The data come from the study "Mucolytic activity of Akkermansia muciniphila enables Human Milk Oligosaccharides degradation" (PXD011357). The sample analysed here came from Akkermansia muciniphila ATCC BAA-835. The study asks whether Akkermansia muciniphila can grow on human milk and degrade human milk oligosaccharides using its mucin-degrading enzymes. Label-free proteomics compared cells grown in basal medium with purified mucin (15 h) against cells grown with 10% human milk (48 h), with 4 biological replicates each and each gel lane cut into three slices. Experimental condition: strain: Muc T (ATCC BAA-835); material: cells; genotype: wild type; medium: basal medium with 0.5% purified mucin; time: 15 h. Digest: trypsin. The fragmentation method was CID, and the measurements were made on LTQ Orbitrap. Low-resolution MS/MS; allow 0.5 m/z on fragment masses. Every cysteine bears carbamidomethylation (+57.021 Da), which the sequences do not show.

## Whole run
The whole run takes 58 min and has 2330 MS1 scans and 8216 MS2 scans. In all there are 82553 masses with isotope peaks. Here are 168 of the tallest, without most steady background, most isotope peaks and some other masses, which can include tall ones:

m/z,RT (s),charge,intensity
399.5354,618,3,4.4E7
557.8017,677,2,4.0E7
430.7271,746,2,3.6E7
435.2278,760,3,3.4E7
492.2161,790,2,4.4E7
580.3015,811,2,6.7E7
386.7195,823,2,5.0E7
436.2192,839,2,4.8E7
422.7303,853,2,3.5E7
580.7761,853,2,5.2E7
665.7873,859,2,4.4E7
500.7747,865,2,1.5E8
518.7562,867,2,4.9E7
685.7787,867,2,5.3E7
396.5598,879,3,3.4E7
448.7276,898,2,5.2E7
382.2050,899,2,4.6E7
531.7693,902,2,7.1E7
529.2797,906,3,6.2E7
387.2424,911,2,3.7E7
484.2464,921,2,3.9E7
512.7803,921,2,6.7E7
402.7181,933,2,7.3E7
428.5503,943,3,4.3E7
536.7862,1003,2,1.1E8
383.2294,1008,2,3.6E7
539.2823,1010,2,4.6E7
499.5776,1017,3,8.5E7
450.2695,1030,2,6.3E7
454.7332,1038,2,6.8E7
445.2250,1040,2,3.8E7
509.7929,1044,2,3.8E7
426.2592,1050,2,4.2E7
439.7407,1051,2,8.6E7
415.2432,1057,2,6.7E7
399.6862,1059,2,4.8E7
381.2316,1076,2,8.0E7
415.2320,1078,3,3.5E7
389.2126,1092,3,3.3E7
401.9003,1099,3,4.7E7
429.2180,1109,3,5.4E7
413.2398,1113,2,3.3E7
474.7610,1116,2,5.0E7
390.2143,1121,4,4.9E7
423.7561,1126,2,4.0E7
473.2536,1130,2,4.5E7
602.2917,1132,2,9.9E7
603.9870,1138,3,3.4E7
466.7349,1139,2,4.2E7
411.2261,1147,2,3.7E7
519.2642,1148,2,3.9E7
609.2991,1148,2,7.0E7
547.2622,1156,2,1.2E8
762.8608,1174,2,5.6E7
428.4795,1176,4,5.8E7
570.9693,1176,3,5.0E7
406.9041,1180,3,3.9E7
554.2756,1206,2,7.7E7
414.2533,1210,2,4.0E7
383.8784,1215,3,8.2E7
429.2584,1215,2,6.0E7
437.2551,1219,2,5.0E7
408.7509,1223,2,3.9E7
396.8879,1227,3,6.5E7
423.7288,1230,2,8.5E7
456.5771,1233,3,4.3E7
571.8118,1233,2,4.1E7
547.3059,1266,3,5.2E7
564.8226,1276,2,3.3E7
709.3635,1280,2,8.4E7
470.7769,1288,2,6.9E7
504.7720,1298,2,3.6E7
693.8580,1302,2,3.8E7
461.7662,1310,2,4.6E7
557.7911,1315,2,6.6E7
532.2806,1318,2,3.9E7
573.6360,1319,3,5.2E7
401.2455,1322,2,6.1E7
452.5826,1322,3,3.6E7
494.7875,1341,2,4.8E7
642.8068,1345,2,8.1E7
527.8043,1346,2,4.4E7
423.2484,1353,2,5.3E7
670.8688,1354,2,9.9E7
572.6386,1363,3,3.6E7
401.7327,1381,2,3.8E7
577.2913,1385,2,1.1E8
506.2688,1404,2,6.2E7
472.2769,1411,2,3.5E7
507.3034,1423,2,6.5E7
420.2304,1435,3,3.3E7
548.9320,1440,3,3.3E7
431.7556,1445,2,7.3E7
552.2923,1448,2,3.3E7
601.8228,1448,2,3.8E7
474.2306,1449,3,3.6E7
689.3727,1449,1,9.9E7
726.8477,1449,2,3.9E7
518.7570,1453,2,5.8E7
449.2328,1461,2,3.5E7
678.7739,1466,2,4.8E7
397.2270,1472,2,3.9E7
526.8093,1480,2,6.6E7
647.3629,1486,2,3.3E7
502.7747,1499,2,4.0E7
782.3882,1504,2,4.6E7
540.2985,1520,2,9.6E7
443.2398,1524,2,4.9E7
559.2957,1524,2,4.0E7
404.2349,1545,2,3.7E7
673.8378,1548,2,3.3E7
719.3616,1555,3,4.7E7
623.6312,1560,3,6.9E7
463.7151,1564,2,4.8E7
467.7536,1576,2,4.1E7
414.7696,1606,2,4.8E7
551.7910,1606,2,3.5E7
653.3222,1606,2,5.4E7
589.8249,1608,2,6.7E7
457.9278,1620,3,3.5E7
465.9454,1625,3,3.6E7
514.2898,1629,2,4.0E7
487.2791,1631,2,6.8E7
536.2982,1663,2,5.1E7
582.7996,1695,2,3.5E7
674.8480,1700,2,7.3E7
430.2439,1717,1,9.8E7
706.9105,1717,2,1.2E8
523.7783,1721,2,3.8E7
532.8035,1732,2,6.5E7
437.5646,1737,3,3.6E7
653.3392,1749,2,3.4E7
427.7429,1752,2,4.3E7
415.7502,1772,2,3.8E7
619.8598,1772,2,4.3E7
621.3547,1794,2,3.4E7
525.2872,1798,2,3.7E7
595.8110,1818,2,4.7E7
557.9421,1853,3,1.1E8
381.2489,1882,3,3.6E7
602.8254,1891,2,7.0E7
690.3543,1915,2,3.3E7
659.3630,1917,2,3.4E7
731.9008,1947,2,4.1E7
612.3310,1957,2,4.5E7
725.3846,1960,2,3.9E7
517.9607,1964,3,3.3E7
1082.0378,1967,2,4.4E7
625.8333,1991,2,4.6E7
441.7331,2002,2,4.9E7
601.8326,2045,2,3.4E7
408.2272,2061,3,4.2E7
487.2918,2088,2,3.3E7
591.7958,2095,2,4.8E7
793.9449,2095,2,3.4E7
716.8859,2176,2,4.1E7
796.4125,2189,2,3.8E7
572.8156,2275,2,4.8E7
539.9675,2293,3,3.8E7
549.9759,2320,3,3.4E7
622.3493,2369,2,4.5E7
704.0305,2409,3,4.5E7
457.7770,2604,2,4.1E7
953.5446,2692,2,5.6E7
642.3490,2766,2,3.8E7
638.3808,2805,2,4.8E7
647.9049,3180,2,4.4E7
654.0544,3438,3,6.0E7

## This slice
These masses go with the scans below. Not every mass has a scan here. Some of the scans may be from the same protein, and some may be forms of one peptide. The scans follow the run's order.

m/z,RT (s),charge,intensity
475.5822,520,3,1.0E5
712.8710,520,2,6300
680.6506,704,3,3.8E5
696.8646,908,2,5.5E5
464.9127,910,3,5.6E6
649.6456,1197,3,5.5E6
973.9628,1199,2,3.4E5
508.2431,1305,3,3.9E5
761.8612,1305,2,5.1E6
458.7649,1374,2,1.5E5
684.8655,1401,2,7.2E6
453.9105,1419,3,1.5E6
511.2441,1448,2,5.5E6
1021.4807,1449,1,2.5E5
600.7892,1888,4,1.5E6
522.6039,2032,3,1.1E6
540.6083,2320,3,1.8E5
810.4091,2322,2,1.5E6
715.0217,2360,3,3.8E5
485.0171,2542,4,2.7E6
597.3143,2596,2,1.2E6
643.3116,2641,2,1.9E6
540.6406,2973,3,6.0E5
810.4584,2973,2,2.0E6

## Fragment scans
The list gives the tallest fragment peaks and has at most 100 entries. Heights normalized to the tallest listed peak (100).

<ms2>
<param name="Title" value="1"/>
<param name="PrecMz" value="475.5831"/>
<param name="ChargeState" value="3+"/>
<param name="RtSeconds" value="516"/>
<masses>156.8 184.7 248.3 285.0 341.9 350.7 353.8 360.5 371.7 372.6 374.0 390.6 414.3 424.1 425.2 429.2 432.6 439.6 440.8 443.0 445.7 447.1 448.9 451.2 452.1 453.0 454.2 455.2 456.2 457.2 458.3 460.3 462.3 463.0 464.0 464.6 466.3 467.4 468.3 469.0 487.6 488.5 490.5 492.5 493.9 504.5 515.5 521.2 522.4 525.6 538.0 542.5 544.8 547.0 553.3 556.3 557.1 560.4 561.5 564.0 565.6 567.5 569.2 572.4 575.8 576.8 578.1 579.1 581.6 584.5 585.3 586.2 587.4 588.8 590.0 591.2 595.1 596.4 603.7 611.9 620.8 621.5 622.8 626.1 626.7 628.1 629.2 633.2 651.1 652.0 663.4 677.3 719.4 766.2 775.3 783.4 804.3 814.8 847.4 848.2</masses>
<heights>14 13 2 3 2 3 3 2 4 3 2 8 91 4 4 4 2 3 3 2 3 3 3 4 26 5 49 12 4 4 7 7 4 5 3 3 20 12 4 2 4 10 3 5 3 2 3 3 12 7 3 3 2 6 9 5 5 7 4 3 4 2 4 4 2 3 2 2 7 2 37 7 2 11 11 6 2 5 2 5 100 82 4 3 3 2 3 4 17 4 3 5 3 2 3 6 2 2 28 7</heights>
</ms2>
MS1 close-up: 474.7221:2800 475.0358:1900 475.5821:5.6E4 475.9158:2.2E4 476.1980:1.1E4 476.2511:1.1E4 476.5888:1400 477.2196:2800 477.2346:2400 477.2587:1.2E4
Identified fragments: [(451.2, "y(3) +M[Oxidation]ER"), (522.4, "y(4) +A"), (651.1, "y(5) +E"), (847.4, "y(7) +PV"), (488.5, "y(8)^2 +K"), (585.3, "y(10)^2 +GH"), (620.8, "y(11)^2 +A"), (414.3, "y(11)^3"), (452.1, "b(9)^2 or y(12)^3"), (652.0, "y(5) 13C"), (848.2, "y(7) 13C")]
Suggested sequence: ALAGHKPVEAM[Oxidation]ER
Reliability: near certain
Source protein: Transcription termination factor Rho (rho, B2UQ10)

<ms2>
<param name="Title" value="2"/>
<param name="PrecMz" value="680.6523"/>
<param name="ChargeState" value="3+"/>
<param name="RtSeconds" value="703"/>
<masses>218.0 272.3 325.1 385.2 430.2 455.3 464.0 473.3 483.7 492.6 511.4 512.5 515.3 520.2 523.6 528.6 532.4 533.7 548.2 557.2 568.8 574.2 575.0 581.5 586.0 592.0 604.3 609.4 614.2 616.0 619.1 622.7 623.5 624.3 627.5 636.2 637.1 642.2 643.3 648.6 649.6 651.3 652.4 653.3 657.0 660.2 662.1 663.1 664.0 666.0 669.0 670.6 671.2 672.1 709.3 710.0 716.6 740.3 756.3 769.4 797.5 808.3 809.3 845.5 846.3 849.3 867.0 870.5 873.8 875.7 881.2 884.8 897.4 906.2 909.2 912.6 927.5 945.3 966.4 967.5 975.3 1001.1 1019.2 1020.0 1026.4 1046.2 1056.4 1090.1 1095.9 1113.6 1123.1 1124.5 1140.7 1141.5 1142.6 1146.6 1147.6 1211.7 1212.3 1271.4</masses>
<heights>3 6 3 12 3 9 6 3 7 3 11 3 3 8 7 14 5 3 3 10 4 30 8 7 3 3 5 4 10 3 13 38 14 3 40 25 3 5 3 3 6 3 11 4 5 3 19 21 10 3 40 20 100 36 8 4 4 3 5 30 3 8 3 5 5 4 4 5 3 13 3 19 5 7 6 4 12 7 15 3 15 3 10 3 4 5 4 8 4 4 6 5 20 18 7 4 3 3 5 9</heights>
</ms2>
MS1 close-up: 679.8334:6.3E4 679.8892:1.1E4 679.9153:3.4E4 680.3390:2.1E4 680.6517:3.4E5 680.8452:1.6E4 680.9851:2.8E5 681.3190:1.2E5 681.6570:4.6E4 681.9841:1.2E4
Identified fragments: [(272.3, "y(2) +PR"), (430.2, "y(4) +SA"), (769.4, "y(7) +PQN"), (385.2, "y(7)^2"), (870.5, "y(8) +T"), (1056.4, "b(8)"), (528.6, "b(8)^2"), (1271.4, "b(11) +GGT"), (636.2, "b(11)^2"), (884.8, "b(16)^2"), (627.5, "b(11)-H2O^2"), (455.3, "y(9)-H2O^2 or b(7)-H2O^2"), (557.2, "y(11)^2 or b(9)^2"), (927.5, "b(7) or y(9)")]
Suggested sequence: NRWNNNQEGGTPQNSAPR
Reliability: near certain
Source protein: Transcription termination factor Rho (rho, B2UQ10)

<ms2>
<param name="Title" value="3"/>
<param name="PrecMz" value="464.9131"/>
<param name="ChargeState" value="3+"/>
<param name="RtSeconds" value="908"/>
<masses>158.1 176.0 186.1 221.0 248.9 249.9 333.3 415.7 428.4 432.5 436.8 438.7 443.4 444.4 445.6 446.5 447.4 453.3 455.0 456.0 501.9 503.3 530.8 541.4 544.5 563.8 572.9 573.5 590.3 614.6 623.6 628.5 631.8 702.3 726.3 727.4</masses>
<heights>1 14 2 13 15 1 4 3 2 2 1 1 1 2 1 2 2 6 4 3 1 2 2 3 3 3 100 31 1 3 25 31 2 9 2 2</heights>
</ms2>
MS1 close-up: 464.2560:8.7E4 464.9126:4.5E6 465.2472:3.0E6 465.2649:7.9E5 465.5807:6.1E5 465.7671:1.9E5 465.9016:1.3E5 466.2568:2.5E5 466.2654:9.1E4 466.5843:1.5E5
Identified fragments: [(333.3, "y(3) +GTR"), (544.5, "y(10)^2"), (572.9, "y(11)^2 +G"), (623.6, "y(12)^2 +T"), (248.9, "b(2) +FT"), (530.8, "b(10)^2"), (428.4, "y(4)-H2O"), (563.8, "y(11)-H2O^2"), (221.0, "a(2)")]
Suggested sequence: FTGERPTTGLGTR
Reliability: near certain
Source protein: N-acylglucosamine 2-epimerase (Amuc_1947, B2UNP4)

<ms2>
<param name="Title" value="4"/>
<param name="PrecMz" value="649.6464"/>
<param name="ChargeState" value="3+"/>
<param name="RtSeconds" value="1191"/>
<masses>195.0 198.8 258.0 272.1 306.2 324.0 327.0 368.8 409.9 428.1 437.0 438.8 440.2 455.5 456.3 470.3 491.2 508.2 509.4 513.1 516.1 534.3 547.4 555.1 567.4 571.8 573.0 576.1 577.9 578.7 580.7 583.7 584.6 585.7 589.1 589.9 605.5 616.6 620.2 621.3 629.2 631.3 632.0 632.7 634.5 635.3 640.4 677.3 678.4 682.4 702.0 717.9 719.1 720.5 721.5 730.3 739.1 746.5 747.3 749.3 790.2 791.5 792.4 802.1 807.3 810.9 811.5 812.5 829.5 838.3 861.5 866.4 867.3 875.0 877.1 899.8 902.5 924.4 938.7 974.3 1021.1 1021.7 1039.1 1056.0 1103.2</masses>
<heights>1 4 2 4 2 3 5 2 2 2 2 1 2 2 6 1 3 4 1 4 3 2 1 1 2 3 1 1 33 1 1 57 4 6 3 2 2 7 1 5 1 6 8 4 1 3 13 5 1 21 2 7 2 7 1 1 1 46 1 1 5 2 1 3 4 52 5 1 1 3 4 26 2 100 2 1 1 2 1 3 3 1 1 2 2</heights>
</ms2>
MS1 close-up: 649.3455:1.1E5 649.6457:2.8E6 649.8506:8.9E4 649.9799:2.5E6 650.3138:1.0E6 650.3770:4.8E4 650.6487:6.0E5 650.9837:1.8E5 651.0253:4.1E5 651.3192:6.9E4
Identified fragments: [(272.1, "y(2) +PR"), (682.4, "y(12)^2"), (717.9, "y(13)^2 +A"), (746.5, "y(14)^2 +G"), (810.9, "y(15)^2 +E"), (875.0, "y(16)^2 +Q"), (583.7, "y(16)^3"), (924.4, "y(17)^2 +V"), (327.0, "b(3) +VVQ"), (456.3, "b(4) +E"), (513.1, "b(5) +G"), (838.3, "b(16)^2")]
Suggested sequence: VVQEGAADFSEDAAREPR
Reliability: near certain
Source protein: Transcription termination factor Rho (rho, B2UQ10)

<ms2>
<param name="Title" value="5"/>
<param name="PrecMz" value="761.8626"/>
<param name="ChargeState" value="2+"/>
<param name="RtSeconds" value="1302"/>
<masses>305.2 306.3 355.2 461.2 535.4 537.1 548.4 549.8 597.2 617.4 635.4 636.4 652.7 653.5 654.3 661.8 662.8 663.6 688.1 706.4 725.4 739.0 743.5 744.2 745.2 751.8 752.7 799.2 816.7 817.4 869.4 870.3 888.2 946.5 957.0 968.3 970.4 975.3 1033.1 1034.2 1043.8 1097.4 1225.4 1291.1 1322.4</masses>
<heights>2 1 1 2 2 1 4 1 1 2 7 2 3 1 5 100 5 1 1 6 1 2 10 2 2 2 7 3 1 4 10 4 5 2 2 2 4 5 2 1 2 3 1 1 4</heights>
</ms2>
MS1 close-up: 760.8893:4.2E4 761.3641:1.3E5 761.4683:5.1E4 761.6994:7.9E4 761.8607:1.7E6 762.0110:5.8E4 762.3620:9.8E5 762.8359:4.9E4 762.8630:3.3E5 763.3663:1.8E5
Identified fragments: [(461.2, "y(4)"), (548.4, "y(5) +S"), (635.4, "y(6) +S"), (706.4, "y(7) +A"), (869.4, "y(8) +Y"), (1097.4, "y(10) +EV"), (1322.4, "y(13) +PGA"), (661.8, "y(13)^2"), (654.3, "b(7)"), (817.4, "b(8) +Y"), (870.3, "y(8) 13C")]
Suggested sequence: SLPGAEVYASSNDGR
Reliability: near certain
Source protein: Transcription termination factor Rho (rho, B2UQ10)

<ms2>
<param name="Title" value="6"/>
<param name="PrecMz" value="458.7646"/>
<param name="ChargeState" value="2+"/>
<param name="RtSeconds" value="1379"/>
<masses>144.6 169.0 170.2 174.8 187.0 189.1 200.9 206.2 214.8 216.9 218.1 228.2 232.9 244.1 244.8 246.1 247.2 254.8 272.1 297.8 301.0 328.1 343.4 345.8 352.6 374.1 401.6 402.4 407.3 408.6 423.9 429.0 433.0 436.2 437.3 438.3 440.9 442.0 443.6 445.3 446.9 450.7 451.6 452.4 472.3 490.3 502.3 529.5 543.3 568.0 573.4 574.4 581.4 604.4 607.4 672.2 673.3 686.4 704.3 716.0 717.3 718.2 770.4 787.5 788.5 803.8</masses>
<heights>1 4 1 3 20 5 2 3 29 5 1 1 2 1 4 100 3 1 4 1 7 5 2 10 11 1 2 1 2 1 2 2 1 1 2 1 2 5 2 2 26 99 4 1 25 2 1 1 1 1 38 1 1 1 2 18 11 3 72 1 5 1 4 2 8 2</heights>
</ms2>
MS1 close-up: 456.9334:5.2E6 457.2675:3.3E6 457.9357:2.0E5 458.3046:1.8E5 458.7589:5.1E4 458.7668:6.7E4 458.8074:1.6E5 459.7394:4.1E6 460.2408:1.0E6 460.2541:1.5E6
Identified fragments: [(246.1, "y(2) +AR"), (272.1, "b(3) +EAA"), (472.3, "b(5) +LS"), (770.4, "y(8)-NH3"), (450.7, "prec-NH3^2")]
Suggested sequence: EAALSAKAR
Reliability: long shot
Close rivals: QDARAKAR isolated at M+1 [long shot]
More than one sequence is compatible with the scan.
Source protein: Uncharacterized protein (CXU09_11405, A0AAP8NJV7), if the peptide is right

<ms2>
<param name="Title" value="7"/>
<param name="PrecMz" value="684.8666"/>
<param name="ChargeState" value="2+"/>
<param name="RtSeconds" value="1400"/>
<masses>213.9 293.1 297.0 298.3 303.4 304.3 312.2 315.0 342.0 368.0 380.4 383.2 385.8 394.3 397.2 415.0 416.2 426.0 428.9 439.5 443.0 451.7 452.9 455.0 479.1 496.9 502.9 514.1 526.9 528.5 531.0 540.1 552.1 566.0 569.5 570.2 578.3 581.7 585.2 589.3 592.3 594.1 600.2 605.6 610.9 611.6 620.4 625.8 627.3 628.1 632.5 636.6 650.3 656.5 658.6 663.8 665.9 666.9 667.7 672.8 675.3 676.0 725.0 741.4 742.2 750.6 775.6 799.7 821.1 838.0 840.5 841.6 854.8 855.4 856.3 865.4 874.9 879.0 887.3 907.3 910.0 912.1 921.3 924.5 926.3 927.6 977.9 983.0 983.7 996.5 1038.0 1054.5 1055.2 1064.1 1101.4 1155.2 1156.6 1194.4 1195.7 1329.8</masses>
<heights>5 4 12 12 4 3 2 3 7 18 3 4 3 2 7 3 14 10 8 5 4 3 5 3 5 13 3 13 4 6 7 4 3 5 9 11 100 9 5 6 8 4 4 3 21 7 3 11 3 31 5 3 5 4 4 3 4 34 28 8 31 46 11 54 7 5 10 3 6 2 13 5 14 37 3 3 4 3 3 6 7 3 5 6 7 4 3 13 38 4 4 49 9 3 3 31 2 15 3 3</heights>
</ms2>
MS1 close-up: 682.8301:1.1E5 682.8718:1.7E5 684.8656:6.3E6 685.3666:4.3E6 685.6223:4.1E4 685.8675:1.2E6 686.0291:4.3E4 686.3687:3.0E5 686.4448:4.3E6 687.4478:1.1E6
Identified fragments: nothing assigned
Suggested sequence: unknown

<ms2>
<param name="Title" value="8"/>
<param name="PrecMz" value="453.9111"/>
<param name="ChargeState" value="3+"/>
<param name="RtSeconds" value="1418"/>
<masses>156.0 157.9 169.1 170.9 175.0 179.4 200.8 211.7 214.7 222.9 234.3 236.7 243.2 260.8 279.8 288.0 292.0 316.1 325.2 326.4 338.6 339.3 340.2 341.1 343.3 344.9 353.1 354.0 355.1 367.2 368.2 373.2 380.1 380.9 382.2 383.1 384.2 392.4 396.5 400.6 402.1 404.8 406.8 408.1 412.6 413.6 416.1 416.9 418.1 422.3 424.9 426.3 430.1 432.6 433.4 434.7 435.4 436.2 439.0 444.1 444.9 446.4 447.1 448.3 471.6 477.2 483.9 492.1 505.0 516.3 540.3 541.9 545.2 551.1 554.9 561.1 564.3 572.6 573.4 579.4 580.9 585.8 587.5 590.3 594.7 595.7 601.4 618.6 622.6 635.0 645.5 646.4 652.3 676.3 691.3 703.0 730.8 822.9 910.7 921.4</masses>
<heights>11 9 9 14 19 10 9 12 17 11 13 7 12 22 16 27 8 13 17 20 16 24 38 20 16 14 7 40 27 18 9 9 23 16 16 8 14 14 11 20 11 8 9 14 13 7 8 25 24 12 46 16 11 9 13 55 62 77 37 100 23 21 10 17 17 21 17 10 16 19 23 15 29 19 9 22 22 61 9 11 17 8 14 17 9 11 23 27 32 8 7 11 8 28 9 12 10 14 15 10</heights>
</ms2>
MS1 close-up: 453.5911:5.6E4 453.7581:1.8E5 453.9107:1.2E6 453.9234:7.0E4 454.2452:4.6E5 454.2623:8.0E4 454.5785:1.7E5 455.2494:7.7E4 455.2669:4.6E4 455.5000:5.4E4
Identified fragments: [(175.0, "y(1) +R"), (572.6, "y(9)^2"), (601.4, "y(10)^2 +G"), (652.3, "y(11)^2 +T"), (435.4, "y(11)^3"), (590.3, "b(6)"), (444.1, "b(5)-NH3")]
Suggested sequence: GTGNMELVLNRR
Reliability: near certain
Source protein: Transcription termination factor Rho (rho, B2UQ10)

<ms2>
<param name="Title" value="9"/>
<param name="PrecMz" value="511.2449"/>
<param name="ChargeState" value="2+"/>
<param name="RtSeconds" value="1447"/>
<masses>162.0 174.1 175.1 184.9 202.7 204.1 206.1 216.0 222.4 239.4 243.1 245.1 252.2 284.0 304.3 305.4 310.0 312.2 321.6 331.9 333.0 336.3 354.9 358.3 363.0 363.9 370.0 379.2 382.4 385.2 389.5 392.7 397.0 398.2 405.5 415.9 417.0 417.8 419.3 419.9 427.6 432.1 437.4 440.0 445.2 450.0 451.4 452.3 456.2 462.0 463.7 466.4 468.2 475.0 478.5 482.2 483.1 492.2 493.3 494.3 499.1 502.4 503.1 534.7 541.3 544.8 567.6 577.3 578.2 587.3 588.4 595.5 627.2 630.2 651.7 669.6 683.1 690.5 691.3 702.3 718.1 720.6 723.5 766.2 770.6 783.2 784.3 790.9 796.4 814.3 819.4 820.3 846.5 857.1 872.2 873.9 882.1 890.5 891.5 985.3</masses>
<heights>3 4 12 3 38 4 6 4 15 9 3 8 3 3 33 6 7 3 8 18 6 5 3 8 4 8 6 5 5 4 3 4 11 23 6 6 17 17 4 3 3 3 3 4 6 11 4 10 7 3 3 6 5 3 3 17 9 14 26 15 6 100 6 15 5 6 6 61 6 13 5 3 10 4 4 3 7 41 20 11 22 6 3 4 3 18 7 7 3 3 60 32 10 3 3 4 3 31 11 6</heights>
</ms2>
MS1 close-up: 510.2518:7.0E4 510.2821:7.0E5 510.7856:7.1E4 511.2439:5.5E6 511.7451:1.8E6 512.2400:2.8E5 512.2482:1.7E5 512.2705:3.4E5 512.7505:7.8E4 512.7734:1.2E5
Identified fragments: [(304.3, "y(2) +ER"), (577.3, "y(4) +CI"), (690.5, "y(5) +L"), (819.4, "y(6) +E"), (890.5, "y(7) +A"), (445.2, "b(4)"), (587.3, "b(5)-H2O"), (175.1, "y(1) or a(2)"), (502.4, "prec-H2O^2"), (578.2, "y(4) 13C"), (588.4, "b(5)-H2O 13C"), (691.3, "y(5) 13C"), (820.3, "y(6) 13C"), (891.5, "y(7) 13C")]
Suggested sequence: MAELCIER
Reliability: near certain
Source protein: Transcription termination factor Rho (rho, B2UQ10)

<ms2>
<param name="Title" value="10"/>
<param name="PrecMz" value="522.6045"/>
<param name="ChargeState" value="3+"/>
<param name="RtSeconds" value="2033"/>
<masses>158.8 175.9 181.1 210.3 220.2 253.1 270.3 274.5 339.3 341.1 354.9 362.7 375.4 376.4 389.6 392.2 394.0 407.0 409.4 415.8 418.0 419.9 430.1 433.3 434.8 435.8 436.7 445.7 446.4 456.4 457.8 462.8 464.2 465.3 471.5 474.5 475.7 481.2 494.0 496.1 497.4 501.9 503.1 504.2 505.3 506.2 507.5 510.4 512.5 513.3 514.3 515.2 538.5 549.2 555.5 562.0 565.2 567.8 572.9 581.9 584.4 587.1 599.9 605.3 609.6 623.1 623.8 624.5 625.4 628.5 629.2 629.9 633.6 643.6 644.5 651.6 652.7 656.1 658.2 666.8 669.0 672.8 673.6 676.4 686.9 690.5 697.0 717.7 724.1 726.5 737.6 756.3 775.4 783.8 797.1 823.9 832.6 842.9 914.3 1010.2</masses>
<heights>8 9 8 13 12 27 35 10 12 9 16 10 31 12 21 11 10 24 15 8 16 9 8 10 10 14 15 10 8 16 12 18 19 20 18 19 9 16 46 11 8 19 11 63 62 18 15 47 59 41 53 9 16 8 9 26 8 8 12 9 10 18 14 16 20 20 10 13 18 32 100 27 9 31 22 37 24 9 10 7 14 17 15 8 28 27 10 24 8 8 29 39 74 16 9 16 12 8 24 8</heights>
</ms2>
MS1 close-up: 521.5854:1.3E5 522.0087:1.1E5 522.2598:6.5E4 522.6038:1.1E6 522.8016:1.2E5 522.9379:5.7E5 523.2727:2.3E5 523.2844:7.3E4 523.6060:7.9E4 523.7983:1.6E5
Identified fragments: [(418.0, "b(9)^2"), (538.5, "b(11)^2 +IK")]
Suggested sequence: LM[Oxidation]SASGVDGIKAGTSR
Reliability: toss-up
Source protein: Peptidase S11 D-alanyl-D-alanine carboxypeptidase 1 (Amuc_1480, B2UL29), if the peptide is right

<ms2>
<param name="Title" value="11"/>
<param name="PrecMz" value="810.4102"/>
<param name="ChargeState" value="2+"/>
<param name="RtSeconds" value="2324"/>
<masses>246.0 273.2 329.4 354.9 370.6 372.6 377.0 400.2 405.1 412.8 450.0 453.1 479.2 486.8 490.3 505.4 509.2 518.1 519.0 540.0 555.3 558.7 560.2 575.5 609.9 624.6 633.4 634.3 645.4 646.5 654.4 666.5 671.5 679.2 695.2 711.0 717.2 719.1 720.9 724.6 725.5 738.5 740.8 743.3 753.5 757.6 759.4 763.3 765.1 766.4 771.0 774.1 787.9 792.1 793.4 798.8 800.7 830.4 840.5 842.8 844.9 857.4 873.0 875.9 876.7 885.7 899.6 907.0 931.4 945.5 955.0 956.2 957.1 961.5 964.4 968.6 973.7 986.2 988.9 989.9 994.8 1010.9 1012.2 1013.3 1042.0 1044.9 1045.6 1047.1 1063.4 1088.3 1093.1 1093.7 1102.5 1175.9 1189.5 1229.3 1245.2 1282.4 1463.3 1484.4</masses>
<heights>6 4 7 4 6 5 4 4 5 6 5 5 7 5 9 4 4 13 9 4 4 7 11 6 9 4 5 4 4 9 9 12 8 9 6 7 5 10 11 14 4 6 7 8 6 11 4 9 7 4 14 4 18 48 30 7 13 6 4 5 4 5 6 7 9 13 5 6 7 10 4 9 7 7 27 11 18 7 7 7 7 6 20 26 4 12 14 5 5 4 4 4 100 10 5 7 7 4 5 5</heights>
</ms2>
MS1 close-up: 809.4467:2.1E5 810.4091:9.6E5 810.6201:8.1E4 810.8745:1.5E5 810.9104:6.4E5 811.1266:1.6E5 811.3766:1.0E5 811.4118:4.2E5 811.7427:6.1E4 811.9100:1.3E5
Identified fragments: [(575.5, "y(5)"), (646.5, "y(6) +A"), (759.4, "y(7) +I"), (1044.9, "y(10) +LTA"), (1175.9, "y(11) +M"), (1045.6, "b(11)"), (1102.5, "b(12) +G"), (671.5, "b(7)-H2O")]
Suggested sequence: GESNGMLTAIAGETLR
Reliability: near certain
Source protein: Efflux transporter, RND family, MFP subunit (Amuc_0102, B2ULQ3)

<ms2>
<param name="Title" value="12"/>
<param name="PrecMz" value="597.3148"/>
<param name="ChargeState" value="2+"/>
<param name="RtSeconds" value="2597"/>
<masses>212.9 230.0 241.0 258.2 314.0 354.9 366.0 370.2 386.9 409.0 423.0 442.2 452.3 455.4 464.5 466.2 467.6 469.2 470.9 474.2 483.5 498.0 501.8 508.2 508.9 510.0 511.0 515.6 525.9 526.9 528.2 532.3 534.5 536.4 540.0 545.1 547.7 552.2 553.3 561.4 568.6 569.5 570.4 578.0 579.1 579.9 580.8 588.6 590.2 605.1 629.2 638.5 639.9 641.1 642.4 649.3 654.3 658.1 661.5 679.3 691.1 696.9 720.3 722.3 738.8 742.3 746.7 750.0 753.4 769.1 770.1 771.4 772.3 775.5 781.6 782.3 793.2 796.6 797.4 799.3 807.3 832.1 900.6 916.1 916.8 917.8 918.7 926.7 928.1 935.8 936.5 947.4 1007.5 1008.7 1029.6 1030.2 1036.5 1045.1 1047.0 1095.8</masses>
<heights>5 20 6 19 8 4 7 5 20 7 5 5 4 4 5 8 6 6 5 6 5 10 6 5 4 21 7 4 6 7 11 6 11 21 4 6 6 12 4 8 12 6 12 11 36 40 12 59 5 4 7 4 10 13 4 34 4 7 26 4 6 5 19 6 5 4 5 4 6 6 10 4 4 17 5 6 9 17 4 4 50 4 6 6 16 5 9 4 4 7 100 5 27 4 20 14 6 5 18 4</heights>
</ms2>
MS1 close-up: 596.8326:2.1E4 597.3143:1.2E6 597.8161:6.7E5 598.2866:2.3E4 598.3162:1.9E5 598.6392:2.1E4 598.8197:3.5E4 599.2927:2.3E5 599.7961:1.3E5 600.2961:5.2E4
Identified fragments: [(536.4, "y(4)"), (649.3, "y(5) +L"), (720.3, "y(6) +A"), (807.3, "y(7) +S"), (936.5, "y(8) +E"), (1007.5, "y(9) +A"), (258.2, "b(2) +WA"), (386.9, "b(3) +E"), (474.2, "b(4) +S"), (545.1, "b(5) +A"), (658.1, "b(6) +L"), (1029.6, "b(9)-H2O"), (230.0, "a(2)"), (588.6, "prec-H2O^2"), (1008.7, "y(9) 13C")]
Suggested sequence: WAESALEFLK
Reliability: near certain
Source protein: N-acylglucosamine 2-epimerase (Amuc_1947, B2UNP4)

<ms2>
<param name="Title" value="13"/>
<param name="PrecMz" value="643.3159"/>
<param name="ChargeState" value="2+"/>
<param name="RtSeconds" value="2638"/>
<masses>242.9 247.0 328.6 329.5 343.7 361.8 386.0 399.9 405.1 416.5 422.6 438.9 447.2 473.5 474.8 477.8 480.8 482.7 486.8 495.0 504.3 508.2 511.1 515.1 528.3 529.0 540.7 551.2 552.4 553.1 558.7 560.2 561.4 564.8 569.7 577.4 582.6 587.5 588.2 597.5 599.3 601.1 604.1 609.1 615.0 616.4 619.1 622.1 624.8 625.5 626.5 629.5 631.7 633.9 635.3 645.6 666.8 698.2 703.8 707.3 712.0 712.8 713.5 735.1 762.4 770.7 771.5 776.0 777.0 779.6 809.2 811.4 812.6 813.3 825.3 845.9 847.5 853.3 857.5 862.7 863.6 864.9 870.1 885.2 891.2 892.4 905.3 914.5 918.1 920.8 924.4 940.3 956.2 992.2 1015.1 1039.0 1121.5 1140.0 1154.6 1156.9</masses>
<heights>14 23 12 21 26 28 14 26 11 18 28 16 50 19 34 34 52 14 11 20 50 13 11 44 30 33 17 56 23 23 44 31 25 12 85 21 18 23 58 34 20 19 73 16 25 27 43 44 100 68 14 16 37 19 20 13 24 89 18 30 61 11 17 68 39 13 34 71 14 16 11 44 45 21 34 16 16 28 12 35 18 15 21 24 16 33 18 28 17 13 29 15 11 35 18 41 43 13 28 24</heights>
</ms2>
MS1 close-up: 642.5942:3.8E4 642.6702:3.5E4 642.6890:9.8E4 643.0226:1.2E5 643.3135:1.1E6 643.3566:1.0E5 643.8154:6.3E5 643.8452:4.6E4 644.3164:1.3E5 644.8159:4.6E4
Identified fragments: [(551.2, "y(4)"), (698.2, "y(5) +F"), (811.4, "y(6) +I"), (924.4, "y(7) +L"), (1154.6, "y(9) +DD"), (247.0, "b(2) +MD"), (361.8, "b(3) +D"), (474.8, "b(4) +L"), (588.2, "b(5) +I"), (735.1, "b(6) +F"), (992.2, "b(8) +QE"), (405.1, "y(3)-H2O")]
Suggested sequence: MDDLIFQEFK
Reliability: very likely
Source protein: Transcription termination factor Rho (rho, B2UQ10)

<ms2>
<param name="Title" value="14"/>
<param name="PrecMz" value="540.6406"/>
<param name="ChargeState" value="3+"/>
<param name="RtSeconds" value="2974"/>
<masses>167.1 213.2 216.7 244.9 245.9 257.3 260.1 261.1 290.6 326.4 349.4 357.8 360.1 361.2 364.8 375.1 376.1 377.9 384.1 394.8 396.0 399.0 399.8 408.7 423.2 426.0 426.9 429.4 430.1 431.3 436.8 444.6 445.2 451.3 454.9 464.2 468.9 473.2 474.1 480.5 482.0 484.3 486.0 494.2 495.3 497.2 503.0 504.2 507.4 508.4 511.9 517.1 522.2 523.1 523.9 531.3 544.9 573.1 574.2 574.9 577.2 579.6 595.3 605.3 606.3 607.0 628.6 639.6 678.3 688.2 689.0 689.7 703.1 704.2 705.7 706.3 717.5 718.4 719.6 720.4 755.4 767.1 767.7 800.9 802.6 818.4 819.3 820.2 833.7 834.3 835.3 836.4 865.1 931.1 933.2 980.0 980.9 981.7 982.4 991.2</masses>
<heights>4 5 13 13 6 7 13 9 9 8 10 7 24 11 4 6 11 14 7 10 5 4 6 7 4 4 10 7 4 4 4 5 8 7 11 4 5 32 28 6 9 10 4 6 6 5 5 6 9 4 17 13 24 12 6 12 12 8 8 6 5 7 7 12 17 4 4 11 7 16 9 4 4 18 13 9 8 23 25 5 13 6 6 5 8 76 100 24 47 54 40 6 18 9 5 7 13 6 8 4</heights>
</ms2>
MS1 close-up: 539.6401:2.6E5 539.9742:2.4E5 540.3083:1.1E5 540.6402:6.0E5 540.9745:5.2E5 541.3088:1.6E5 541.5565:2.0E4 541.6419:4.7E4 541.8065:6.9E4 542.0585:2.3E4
Identified fragments: [(260.1, "y(2) +LK"), (755.4, "y(7)"), (605.3, "b(5)"), (482.0, "b(8)^2 +IFP"), (517.1, "b(9)^2 +A"), (718.4, "y(12)^2 or b(6)")]
Suggested sequence: IAEQYIFPAVDILK
Reliability: very likely
Source protein: Transcription termination factor Rho (rho, B2UQ10)

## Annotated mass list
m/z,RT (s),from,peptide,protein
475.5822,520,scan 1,ALAGHKPVEAM[Oxidation]ER,rho
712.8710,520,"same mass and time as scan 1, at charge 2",ALAGHKPVEAM[Oxidation]ER,rho
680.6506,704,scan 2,NRWNNNQEGGTPQNSAPR,rho
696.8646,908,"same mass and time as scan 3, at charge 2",FTGERPTTGLGTR,N-acylglucosamine 2-epimerase (B2UNP4)
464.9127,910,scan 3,FTGERPTTGLGTR,N-acylglucosamine 2-epimerase (B2UNP4)
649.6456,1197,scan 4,VVQEGAADFSEDAAREPR,rho
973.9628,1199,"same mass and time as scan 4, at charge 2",VVQEGAADFSEDAAREPR,rho
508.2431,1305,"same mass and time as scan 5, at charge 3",SLPGAEVYASSNDGR,rho
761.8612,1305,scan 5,SLPGAEVYASSNDGR,rho
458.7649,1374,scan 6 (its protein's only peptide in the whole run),EAALSAKAR (only a guess),"Uncharacterized protein (A0AAP8NJV7), if the peptide is right (rests on one peptide)"
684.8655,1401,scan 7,unknown,-
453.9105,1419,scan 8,GTGNMELVLNRR,rho
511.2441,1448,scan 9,MAELCIER,rho
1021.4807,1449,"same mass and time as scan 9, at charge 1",MAELCIER,rho
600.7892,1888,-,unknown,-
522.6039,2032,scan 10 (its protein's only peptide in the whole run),LM[Oxidation]SASGVDGIKAGTSR (uncertain),"Peptidase S11 D-alanyl-D-alanine carboxypeptidase 1 (B2UL29), if the peptide is right (rests on one peptide)"
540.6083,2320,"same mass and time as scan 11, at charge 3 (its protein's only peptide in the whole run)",GESNGMLTAIAGETLR,"Efflux transporter, RND family, MFP subunit (B2ULQ3) (rests on one peptide)"
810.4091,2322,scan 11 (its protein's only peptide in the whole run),GESNGMLTAIAGETLR,"Efflux transporter, RND family, MFP subunit (B2ULQ3) (rests on one peptide)"
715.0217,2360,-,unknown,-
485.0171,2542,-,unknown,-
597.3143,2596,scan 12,WAESALEFLK,N-acylglucosamine 2-epimerase (B2UNP4)
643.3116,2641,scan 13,MDDLIFQEFK,rho
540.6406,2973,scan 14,IAEQYIFPAVDILK,rho
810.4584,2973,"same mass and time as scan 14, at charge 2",IAEQYIFPAVDILK,rho

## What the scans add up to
- Scans 1, 2, 4, 5, 8, 9, 13 and 14: 8 peptides of Transcription termination factor Rho (rho, B2UQ10). These scans cover residues 208-225, 269-286, 460-474, 481-488, 566-601 and 625-637 of its 659 residues.
- Scans 3 and 12: 2 peptides of N-acylglucosamine 2-epimerase (Amuc_1947, B2UNP4). These scans cover residues 81-90 and 165-177 of its 393 residues.